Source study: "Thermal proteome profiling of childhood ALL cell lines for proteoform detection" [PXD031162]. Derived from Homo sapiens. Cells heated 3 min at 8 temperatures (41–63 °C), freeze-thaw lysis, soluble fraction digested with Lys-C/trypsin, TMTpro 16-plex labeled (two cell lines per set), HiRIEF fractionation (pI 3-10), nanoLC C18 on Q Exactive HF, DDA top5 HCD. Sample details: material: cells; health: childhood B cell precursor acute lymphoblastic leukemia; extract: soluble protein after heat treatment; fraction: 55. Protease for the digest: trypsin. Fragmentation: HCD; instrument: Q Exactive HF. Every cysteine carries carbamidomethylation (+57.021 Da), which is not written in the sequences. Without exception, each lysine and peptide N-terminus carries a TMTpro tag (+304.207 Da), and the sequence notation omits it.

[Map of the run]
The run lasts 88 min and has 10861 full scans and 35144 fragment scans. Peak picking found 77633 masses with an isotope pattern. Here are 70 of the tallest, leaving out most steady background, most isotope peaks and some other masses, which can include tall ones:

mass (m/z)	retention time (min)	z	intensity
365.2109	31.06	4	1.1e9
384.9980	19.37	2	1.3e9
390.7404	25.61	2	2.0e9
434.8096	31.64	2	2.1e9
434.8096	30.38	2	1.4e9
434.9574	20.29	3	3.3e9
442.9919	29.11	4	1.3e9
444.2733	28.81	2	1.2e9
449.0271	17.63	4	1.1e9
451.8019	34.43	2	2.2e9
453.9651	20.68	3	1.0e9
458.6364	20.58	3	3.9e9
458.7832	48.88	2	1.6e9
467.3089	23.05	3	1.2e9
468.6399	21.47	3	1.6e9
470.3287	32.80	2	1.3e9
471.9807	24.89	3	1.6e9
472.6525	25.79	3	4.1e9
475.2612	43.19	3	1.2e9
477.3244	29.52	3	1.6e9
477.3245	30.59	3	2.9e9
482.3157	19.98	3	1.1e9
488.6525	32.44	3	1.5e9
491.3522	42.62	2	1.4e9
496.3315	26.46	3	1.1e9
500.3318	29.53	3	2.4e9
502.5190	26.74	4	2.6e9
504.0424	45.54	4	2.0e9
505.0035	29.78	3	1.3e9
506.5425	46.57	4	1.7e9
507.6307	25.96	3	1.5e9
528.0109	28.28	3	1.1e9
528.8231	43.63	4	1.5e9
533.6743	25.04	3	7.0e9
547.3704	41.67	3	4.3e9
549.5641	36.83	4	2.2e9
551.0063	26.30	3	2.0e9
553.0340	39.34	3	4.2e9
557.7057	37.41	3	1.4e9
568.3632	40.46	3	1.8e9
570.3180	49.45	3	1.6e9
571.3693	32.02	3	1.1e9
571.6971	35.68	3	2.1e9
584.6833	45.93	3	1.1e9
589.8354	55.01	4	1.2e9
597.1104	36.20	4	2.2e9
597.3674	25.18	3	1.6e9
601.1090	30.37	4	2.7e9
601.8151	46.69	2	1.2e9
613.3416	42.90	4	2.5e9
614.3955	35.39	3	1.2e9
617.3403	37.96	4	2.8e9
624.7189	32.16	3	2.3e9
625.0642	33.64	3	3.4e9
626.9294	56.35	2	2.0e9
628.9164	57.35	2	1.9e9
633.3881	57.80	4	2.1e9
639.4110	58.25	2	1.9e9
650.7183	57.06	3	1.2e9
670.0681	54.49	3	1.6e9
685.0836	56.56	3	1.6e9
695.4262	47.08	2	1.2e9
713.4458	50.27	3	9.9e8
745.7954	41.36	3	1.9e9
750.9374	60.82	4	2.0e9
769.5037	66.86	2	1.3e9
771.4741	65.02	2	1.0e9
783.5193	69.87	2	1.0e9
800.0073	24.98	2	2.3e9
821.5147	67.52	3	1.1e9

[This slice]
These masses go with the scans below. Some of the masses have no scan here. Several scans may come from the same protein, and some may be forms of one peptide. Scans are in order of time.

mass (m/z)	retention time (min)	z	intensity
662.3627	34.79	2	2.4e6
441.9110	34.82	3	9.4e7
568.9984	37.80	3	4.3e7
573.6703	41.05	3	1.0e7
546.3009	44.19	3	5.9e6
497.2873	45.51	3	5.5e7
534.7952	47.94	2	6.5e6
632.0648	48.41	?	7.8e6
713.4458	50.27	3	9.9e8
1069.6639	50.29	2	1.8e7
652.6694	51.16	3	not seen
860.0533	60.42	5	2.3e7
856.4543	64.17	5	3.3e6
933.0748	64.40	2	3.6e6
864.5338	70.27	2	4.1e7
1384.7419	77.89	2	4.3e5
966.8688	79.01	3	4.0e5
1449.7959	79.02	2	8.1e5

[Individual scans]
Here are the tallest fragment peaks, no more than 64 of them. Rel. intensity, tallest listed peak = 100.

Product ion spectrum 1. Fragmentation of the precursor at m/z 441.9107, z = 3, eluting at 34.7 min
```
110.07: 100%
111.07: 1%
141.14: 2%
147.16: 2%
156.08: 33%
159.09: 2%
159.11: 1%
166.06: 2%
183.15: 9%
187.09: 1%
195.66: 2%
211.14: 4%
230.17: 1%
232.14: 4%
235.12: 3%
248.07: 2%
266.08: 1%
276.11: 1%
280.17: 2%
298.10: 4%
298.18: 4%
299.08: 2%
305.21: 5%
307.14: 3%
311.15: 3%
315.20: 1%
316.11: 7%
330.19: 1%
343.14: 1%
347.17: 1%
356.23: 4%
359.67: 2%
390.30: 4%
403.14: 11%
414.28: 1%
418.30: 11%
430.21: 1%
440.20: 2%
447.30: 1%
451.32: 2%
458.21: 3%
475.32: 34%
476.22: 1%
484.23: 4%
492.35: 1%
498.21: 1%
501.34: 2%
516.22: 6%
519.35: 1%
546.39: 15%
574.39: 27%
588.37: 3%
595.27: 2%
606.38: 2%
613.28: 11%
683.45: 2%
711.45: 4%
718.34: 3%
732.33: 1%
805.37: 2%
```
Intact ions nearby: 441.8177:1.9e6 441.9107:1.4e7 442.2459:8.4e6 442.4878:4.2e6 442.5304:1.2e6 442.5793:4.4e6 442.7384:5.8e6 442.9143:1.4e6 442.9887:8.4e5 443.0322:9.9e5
Ranking:
1. LGVHPLSCH, probability 99%
From: L-lactate dehydrogenase A chain (LDHA, P00338)
Ions assigned:
156.08,y1
316.11,y2
403.14,y3
516.22,y4
613.28,y5
307.14,y5^2
418.30,b1
475.32,b2
574.39,b3
711.45,b4
356.23,b4^2
298.10,y2-18
498.21,y4-18
595.27,y5-18
732.33,y6-18
390.30,a1
546.39,a3
683.45,a4
183.15,int(PL-28)
211.14,int(PL)
235.12,int(HP)
248.07,int(SC)
280.17,int(PLS-18)
298.18,int(PLS)
458.21,int(PLSC)
110.07,H immonium
305.21,intact tag

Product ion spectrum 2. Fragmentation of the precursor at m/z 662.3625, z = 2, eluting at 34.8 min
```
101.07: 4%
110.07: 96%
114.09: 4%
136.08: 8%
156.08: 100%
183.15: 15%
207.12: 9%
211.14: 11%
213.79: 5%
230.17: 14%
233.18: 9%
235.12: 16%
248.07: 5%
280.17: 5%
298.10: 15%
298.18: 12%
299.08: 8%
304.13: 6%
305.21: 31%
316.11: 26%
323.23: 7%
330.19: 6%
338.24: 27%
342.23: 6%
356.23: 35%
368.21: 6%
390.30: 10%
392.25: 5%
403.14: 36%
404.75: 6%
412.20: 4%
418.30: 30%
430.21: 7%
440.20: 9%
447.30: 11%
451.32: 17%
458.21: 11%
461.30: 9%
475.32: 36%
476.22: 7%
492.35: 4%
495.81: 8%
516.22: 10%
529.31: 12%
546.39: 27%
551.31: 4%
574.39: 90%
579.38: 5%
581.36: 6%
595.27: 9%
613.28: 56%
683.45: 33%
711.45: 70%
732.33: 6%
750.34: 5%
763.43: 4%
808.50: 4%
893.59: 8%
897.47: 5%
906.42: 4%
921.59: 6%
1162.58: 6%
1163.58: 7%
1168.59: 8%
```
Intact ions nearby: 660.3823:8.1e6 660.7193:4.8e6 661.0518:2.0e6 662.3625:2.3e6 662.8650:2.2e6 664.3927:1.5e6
The same neutral mass as scan 1, in a different charge state and at about the same time. Recurring here: that scan's b3, b4, b4^2, y1, y2, y3, y4 and y5.
Ranking:
1. LGVHPLSCH, probability 99%
From: L-lactate dehydrogenase A chain (LDHA, P00338)
Ions assigned:
156.08,y1
316.11,y2
403.14,y3
516.22,y4
613.28,y5
750.34,y6
906.42,y8
418.30,b1
475.32,b2
574.39,b3
711.45,b4
356.23,b4^2
808.50,b5
404.75,b5^2
921.59,b6
461.30,b6^2
298.10,y2-18
595.27,y5-18
732.33,y6-18
495.81,b7-18^2
390.30,a1
546.39,a3
683.45,a4
893.59,a6
183.15,int(PL-28)
207.12,int(HP-28)
211.14,int(PL)
235.12,int(HP)
248.07,int(SC)
280.17,int(PLS-18)
298.18,int(PLS)
458.21,int(PLSC)
110.07,H immonium
305.21,intact tag

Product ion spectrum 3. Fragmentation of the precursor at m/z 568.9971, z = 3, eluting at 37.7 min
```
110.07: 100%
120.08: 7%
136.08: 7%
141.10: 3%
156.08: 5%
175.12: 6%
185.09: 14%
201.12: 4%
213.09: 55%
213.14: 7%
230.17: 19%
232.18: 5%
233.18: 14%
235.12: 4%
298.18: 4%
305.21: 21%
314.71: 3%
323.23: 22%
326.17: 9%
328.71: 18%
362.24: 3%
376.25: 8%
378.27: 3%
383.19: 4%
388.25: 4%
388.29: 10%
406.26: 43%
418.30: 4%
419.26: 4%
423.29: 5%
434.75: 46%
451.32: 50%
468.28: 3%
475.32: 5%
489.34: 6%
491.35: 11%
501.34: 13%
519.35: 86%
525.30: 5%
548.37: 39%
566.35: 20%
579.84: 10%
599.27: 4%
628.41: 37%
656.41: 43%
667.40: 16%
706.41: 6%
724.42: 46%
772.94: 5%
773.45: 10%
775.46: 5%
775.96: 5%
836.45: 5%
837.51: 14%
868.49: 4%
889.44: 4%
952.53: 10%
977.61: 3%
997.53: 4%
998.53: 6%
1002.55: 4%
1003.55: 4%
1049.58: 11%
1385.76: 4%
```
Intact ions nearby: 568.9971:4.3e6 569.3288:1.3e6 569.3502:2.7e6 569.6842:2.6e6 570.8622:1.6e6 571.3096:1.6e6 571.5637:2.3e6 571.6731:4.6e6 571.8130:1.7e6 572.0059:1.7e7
Ranking:
1. TLHPDLGTDK, probability 99%
From: L-lactate dehydrogenase A chain (LDHA, P00338)
Ions assigned:
451.32,y1
566.35,y2
667.40,y3
724.42,y4
837.51,y5
419.26,y5^2
952.53,y6
1049.58,y7
525.30,y7^2
406.26,b1
519.35,b2
656.41,b3
328.71,b3^2
868.49,b5
434.75,b5^2
706.41,y4-18
501.34,b2-18
378.27,a1
491.35,a2
628.41,a3
185.09,int(PD-28)
213.09,int(PD)
235.12,int(HP)
326.17,int(PDL)
383.19,int(PDLG)
599.27,int(PDLGTD)
110.07,H immonium
305.21,intact tag

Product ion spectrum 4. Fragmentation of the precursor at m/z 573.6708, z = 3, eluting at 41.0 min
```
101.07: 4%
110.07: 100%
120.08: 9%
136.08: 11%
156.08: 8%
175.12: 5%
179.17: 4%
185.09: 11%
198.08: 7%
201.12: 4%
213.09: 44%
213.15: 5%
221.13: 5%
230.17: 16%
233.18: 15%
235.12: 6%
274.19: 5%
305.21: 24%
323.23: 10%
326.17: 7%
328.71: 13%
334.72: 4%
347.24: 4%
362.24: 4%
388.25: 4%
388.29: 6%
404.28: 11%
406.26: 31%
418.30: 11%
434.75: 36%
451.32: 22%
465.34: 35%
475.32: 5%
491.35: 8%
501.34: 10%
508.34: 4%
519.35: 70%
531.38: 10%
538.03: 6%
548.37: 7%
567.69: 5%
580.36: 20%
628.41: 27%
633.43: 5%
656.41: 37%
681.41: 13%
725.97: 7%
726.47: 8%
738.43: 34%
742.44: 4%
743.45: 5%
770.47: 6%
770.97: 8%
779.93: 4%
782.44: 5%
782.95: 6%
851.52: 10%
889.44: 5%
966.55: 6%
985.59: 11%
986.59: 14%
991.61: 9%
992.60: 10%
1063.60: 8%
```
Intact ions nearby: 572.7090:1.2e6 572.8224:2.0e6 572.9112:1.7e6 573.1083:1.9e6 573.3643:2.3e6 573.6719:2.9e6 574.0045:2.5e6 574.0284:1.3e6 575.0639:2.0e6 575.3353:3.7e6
Ranking: no peptide assigned

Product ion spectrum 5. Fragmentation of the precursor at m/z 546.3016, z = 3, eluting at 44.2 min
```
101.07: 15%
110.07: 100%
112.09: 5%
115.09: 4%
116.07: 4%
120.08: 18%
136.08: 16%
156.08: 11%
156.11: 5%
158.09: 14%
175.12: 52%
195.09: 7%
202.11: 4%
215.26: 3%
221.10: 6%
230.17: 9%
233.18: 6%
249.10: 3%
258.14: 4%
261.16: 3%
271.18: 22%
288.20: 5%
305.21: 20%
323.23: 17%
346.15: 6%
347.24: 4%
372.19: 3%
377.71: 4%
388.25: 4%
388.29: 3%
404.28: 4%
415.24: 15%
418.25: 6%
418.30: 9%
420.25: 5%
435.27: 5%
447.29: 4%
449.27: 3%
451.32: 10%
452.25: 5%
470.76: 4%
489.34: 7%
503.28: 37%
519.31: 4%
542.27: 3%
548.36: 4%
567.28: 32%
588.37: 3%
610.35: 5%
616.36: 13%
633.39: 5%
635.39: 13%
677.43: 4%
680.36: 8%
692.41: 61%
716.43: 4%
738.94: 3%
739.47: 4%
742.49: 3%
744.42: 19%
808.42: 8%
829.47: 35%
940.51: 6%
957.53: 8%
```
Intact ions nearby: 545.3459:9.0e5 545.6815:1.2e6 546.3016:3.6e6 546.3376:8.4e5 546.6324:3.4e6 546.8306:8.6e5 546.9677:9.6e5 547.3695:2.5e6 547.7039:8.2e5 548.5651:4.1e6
Ranking:
1. M(ox)DLQHGSLFLR, probability 99%
From: L-lactate dehydrogenase A chain (LDHA, P00338)
Ions assigned:
175.12,y1
288.20,y2
435.27,y3
548.36,y4
635.39,y5
692.41,y6
829.47,y7
415.24,y7^2
957.53,y8
452.25,b1
567.28,b2
680.36,b3
808.42,b4
158.09,y1-17
271.18,y2-17
418.25,y3-17
940.51,y8-17
470.76,y8-17^2
503.28,b2-64
616.36,b3-64
744.42,b4-64
195.09,int(HG)
258.14,int(GSL)
261.16,int(LF)
101.07,Q immonium
110.07,H immonium
112.09,R-17 immonium
120.08,F immonium
305.21,intact tag

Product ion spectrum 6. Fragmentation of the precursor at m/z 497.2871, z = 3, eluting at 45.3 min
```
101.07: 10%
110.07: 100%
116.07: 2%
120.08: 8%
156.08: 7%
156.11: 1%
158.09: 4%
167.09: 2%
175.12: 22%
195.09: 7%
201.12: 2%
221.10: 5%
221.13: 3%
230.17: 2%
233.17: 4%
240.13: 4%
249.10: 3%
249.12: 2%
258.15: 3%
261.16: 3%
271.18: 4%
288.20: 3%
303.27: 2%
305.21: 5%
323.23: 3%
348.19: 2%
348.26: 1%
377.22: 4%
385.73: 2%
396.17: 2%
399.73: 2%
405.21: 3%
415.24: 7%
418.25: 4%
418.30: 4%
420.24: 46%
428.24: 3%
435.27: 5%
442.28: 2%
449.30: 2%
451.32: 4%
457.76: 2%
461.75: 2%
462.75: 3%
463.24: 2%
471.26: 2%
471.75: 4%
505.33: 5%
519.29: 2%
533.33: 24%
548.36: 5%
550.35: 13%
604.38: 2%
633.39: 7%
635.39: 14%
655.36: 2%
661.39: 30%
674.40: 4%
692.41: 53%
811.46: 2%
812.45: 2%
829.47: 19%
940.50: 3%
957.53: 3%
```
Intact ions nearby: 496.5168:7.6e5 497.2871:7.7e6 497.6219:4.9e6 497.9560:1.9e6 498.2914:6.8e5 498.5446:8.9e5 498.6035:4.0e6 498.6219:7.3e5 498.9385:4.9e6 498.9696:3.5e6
Against scan 5, this peptide measures about 147.04 Da lighter. Shared peaks include that scan's y2, y3, y4, y5, y6, y7, y7^2 and y8. Shifted by that mass: that scan's b2 to 420.24 (b1 here), b3 to 533.33 (b2 here), b4 to 661.39 (b3 here).
Ranking:
1. DLQHGSLFLR, probability 99%
From: L-lactate dehydrogenase A chain (LDHA, P00338)
Ions assigned:
175.12,y1
288.20,y2
435.27,y3
548.36,y4
635.39,y5
692.41,y6
829.47,y7
415.24,y7^2
957.53,y8
420.24,b1
533.33,b2
661.39,b3
399.73,b4^2
428.24,b5^2
471.75,b6^2
158.09,y1-17
271.18,y2-17
418.25,y3-17
674.40,y6-18
811.46,y7-18
940.50,y8-17
462.75,b6-18^2
463.24,b6-17^2
519.29,b7-18^2
505.33,a2
633.39,a3
167.09,int(HG-28)
195.09,int(HG)
201.12,int(SL)
233.17,int(LF-28)
240.13,int(GSL-18)
258.15,int(GSL)
261.16,int(LF)
348.19,int(SLF)
405.21,int(GSLF)
101.07,Q immonium
110.07,H immonium
120.08,F immonium
305.21,intact tag

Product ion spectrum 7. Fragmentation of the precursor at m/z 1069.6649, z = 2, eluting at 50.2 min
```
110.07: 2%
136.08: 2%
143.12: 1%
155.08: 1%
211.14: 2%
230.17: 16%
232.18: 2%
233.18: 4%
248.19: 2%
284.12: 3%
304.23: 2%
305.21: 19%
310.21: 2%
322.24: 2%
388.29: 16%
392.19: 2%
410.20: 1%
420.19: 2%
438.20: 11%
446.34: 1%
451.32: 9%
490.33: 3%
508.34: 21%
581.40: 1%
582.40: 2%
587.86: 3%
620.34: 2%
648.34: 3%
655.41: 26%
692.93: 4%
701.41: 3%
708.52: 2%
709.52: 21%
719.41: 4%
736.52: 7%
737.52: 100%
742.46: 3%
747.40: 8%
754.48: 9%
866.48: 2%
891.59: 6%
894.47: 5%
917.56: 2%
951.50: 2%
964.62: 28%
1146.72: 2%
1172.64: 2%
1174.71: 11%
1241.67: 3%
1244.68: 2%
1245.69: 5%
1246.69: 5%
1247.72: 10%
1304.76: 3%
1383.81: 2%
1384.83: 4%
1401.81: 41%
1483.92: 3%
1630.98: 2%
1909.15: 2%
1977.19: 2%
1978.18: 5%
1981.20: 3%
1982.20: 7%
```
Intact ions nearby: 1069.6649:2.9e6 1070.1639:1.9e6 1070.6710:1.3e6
Ranking:
1. KPGPGEPLVFGK, probability 99%
From: Branched-chain-amino-acid aminotransferase, mitochondrial (BCAT2, O15382)
Ions assigned:
451.32,y1
508.34,y2
655.41,y3
754.48,y4
964.62,y6
1247.72,y9
1304.76,y10
1401.81,y11
701.41,y11^2
737.52,b1
891.59,b3
1174.71,b6
587.86,b6^2
692.93,b8^2
1483.92,b9
742.46,b9^2
1630.98,b10
490.33,y2-18
1383.81,y11-18
709.52,a1
1146.72,a6
155.08,int(PG)
211.14,int(PL)
284.12,int(PGE)
310.21,int(PLV)
438.20,int(PGPGE)
305.21,intact tag

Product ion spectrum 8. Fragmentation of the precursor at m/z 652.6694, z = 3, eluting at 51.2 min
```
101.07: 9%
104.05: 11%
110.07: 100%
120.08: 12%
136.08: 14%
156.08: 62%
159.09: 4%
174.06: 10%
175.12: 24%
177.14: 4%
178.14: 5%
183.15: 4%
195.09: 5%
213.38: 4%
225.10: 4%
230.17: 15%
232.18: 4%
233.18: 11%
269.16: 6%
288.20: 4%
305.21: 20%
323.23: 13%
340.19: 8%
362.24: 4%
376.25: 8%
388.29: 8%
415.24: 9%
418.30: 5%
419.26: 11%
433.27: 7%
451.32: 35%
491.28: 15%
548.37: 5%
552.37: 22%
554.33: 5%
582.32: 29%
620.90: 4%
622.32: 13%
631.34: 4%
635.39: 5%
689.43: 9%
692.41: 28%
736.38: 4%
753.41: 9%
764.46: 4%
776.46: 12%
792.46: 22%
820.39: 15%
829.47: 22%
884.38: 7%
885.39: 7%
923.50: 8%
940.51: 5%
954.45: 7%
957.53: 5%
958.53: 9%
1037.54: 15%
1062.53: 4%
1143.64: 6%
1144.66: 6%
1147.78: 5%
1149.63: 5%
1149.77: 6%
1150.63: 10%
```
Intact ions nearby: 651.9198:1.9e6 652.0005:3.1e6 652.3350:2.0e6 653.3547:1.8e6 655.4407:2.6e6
Ranking:
1. GEMM(ox)DLQHGSLFLR isolated at M+2, probability 98%
From: L-lactate dehydrogenase A chain (LDHA, P00338)
Ions assigned:
175.12,y1
288.20,y2
635.39,y5
692.41,y6
829.47,y7
415.24,y7^2
957.53,y8
362.24,b1
491.28,b2
622.32,b3
884.38,b5
940.51,y8-17
820.39,b5-64
101.07,Q immonium
104.05,M immonium
110.07,H immonium
120.08,F immonium
305.21,intact tag
885.39,b5 13C
958.53,y8 13C

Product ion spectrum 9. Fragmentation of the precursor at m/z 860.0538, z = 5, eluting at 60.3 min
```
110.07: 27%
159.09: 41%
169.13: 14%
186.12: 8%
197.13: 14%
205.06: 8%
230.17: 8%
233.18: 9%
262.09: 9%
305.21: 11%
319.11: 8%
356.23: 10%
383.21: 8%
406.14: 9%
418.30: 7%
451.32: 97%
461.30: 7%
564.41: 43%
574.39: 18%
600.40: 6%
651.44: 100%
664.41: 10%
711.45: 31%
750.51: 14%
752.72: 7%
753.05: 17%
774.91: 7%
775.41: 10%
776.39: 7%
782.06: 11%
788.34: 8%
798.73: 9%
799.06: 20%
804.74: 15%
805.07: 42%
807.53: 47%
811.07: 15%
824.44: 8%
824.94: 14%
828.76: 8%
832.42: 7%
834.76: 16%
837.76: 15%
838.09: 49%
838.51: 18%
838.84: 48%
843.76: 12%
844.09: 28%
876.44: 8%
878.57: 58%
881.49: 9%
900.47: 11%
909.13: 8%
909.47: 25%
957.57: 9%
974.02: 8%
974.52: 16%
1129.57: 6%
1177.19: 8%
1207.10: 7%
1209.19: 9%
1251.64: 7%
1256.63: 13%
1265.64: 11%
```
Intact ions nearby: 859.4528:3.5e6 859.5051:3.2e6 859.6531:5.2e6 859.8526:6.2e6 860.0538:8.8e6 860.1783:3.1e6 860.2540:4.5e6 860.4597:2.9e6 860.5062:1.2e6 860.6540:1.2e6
Ranking:
1. LGVHPLSCHGWVLGEHGDSSVPVWSGM(ox)NVAGVSLK isolated at M+3, probability 85%
2. other, probability 15%
From: L-lactate dehydrogenase A chain (LDHA, P00338)
Ions assigned:
451.32,y1
564.41,y2
651.44,y3
750.51,y4
807.53,y5
878.57,y6
418.30,b1
574.39,b3
711.45,b4
356.23,b4^2
461.30,b6^2
774.91,b11^2
824.44,b12^2
974.02,b15^2
752.72,b18^3
843.76,b21^3
909.13,b23^3
169.13,int(VP-28)
197.13,int(VP)
205.06,int(GM(ox))
262.09,int(M(ox)N)
319.11,int(GM(ox)N)
383.21,int(PVW)
406.14,int(SGM(ox)N)
110.07,H immonium
159.09,W immonium
305.21,intact tag
753.05,b18^3 13C
775.41,b11^2 13C
824.94,b12^2 13C
844.09,b21^3 13C
909.47,b23^3 13C
974.52,b15^2 13C

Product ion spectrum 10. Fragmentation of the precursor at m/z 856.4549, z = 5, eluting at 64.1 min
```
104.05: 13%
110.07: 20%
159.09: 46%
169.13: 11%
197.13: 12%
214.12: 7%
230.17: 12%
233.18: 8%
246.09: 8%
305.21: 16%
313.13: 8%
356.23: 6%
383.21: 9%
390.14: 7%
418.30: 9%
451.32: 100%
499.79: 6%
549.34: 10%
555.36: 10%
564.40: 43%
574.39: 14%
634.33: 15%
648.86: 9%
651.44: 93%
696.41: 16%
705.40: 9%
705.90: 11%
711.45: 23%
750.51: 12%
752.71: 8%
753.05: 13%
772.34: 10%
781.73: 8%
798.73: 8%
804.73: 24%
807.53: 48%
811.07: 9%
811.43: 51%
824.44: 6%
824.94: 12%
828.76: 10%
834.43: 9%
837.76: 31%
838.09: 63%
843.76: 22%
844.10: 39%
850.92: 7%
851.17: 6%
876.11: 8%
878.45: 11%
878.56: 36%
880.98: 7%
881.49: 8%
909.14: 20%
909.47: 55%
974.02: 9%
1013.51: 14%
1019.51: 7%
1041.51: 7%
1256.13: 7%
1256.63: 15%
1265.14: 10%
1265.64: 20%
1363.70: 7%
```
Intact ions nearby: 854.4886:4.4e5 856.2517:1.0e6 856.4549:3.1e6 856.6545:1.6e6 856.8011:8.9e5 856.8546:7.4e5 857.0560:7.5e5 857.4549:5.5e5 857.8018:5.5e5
Ranking:
1. LGVHPLSCHGWVLGEHGDSSVPVWSGMNVAGVSLK isolated at M+1, probability 98%
From: L-lactate dehydrogenase A chain (LDHA, P00338)
Ions assigned:
451.32,y1
564.40,y2
651.44,y3
750.51,y4
807.53,y5
878.56,y6
418.30,b1
574.39,b3
711.45,b4
356.23,b4^2
824.44,b12^2
880.98,b13^2
974.02,b15^2
752.71,b18^3
781.73,b19^3
1265.14,b21^2
843.76,b21^3
876.11,b22^3
909.14,b23^3
1256.13,b21-18^2
169.13,int(VP-28)
197.13,int(VP)
214.12,int(NV)
246.09,int(MN)
383.21,int(PVW)
390.14,int(SGMN)
104.05,M immonium
110.07,H immonium
159.09,W immonium
305.21,intact tag
753.05,b18^3 13C
824.94,b12^2 13C
844.10,b21^3 13C
909.47,b23^3 13C
1256.63,b21-18^2 13C
1265.64,b21^2 13C

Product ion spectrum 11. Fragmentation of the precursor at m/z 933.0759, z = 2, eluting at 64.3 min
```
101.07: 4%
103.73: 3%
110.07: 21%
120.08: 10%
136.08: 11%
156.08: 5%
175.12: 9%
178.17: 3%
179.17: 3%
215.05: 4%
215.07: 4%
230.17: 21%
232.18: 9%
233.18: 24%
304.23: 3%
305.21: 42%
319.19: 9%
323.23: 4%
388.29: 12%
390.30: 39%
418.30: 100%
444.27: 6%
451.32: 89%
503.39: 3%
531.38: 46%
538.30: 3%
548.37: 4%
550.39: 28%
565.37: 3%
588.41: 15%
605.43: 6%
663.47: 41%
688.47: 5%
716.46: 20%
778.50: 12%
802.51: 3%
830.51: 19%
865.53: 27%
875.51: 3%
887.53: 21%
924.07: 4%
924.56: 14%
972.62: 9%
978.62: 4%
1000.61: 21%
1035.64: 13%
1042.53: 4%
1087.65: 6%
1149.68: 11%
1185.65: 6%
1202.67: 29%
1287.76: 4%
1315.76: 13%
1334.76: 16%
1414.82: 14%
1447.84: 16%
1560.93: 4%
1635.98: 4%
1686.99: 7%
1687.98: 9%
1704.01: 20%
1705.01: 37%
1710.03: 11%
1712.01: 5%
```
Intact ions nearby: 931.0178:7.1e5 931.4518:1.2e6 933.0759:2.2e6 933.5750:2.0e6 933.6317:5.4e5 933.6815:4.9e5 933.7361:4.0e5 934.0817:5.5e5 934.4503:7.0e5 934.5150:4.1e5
Ranking:
1. ILGQNGISDLVK, probability 99%
From: L-lactate dehydrogenase A chain (LDHA, P00338)
Ions assigned:
451.32,y1
550.39,y2
663.47,y3
778.50,y4
865.53,y5
978.62,y6
1035.64,y7
1149.68,y8
1334.76,y10
1447.84,y11
418.30,b1
531.38,b2
588.41,b3
716.46,b4
830.51,b5
887.53,b6
1000.61,b7
1087.65,b8
1202.67,b9
1315.76,b10
1414.82,b11
1185.65,b9-17
390.30,a1
503.39,a2
688.47,a4
802.51,a5
972.62,a7
1287.76,a10
924.07,parent-18^2
924.56,parent-17^2
101.07,Q immonium
305.21,intact tag

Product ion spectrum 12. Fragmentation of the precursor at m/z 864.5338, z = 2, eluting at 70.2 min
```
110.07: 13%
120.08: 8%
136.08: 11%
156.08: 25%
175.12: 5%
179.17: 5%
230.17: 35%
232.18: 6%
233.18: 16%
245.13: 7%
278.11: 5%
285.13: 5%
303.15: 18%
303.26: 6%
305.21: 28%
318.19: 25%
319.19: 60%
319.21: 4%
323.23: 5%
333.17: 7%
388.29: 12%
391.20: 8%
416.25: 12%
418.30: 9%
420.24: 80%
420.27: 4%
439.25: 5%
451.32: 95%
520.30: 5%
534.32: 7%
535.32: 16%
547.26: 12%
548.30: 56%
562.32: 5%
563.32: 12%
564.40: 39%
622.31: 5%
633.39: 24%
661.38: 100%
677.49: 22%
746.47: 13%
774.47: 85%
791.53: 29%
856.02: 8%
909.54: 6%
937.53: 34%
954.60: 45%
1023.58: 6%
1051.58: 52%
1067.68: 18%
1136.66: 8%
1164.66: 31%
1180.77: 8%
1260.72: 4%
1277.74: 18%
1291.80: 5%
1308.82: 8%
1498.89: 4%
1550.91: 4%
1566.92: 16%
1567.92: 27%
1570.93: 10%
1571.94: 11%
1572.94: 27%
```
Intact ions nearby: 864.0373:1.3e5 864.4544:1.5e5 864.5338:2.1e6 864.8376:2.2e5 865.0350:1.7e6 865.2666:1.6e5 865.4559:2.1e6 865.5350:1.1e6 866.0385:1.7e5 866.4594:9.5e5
Ranking:
1. DQLIYNLLK, probability 99%
From: L-lactate dehydrogenase A chain (LDHA, P00338)
Ions assigned:
451.32,y1
564.40,y2
677.49,y3
791.53,y4
954.60,y5
1067.68,y6
1180.77,y7
1308.82,y8
420.24,b1
548.30,b2
661.38,b3
774.47,b4
937.53,b5
1051.58,b6
1164.66,b7
1277.74,b8
1291.80,y8-17
1260.72,b8-17
520.30,a2
633.39,a3
746.47,a4
909.54,a5
1023.58,a6
1136.66,a7
856.02,parent-17^2
278.11,int(YN)
391.20,int(IYN)
136.08,Y immonium
305.21,intact tag

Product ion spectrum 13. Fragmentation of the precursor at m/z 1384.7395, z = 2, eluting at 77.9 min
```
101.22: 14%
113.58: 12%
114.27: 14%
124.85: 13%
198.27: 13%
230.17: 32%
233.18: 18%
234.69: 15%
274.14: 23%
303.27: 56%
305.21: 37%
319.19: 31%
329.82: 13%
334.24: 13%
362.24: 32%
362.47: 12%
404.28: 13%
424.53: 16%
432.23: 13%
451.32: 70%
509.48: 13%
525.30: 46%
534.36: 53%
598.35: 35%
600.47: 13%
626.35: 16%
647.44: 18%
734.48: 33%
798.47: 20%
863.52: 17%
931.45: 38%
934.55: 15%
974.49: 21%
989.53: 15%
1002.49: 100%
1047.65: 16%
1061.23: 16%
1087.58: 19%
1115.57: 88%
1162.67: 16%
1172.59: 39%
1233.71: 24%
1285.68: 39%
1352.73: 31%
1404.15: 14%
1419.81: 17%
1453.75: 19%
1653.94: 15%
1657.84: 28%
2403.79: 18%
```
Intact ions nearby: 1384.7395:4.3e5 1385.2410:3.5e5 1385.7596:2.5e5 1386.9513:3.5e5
Ranking:
1. GYTSW(diox)AIGLSVADLAESIM(ox)K, probability 90%
From: L-lactate dehydrogenase A chain (LDHA, P00338)
Ions assigned:
451.32,y1
598.35,y2
798.47,y4
362.24,b1
525.30,b2
626.35,b3
931.45,b5
1002.49,b6
1115.57,b7
1172.59,b8
1285.68,b9
1657.84,b13
534.36,y2-64
647.44,y3-64
734.48,y4-64
863.52,y5-64
934.55,y6-64
1047.65,y7-64
1162.67,y8-64
1233.71,y9-64
1419.81,y11-64
334.24,a1
974.49,a6
1087.58,a7
1352.73,parent-64^2
305.21,intact tag

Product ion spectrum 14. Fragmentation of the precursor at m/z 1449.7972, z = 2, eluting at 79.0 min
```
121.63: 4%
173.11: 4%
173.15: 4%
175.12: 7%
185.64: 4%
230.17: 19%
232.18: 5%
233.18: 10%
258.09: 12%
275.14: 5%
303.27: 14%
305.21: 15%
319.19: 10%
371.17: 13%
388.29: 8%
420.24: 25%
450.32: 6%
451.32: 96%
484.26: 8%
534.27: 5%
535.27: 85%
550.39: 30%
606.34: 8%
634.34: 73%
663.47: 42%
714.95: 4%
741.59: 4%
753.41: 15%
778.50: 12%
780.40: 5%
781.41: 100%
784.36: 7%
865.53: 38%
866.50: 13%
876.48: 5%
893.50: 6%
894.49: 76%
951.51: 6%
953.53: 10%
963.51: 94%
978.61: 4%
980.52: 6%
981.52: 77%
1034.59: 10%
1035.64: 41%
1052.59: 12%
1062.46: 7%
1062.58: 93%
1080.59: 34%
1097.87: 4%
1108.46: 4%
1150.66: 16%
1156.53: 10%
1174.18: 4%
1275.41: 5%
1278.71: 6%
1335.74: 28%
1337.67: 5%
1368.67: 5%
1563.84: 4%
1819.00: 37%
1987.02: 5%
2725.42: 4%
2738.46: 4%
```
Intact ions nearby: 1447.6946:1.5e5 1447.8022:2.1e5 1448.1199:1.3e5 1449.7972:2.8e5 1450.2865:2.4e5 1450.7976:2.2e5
Compared with scan 11, this peptide measures about 1033.44 Da heavier. Recurring here: scan 11's y1, y2, y3, y4, y5, y6 and y7.
Ranking:
1. DDVFLSVPCILGQN(deam)GISDLVK, probability 99%
From: L-lactate dehydrogenase A chain (LDHA, P00338)
Ions assigned:
451.32,y1
550.39,y2
663.47,y3
778.50,y4
865.53,y5
978.61,y6
1035.64,y7
1150.66,y8
1278.71,y9
1335.74,y10
1819.00,y14
420.24,b1
535.27,b2
634.34,b3
781.41,b4
894.49,b5
981.52,b6
1080.59,b7
1337.67,b9
1563.84,b11
876.48,b5-18
963.51,b6-18
1062.58,b7-18
606.34,a3
753.41,a4
866.50,a5
953.53,a6
1052.59,a7
258.09,int(PC)
371.17,int(PCI)
484.26,int(PCIL)
305.21,intact tag

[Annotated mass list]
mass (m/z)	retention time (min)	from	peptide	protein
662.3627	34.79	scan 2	LGVHPLSCH	LDHA
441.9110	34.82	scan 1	LGVHPLSCH	LDHA
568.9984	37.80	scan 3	TLHPDLGTDK	LDHA
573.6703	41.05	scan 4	unknown	-
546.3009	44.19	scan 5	M(ox)DLQHGSLFLR	LDHA
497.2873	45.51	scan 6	DLQHGSLFLR	LDHA
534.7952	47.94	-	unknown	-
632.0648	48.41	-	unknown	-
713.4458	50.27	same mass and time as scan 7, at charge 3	KPGPGEPLVFGK	BCAT2
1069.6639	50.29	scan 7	KPGPGEPLVFGK	BCAT2
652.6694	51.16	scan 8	GEMM(ox)DLQHGSLFLR isolated at M+2	LDHA
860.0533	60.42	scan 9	LGVHPLSCHGWVLGEHGDSSVPVWSGM(ox)NVAGVSLK isolated at M+3	LDHA
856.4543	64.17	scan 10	LGVHPLSCHGWVLGEHGDSSVPVWSGMNVAGVSLK isolated at M+1	LDHA
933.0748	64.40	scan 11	ILGQNGISDLVK	LDHA
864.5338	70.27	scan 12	DQLIYNLLK	LDHA
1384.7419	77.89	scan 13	GYTSW(diox)AIGLSVADLAESIM(ox)K	LDHA
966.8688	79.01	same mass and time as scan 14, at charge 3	DDVFLSVPCILGQN(deam)GISDLVK	LDHA
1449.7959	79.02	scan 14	DDVFLSVPCILGQN(deam)GISDLVK	LDHA

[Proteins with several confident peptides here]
- Scans 1, 2, 3, 5, 6, 8, 9, 10, 11, 12, 13 and 14: 10 peptides of L-lactate dehydrogenase A chain (LDHA, P00338). These scans cover residues 6-14, 60-73, 178-222, 246-265 and 285-305 of its 332 residues.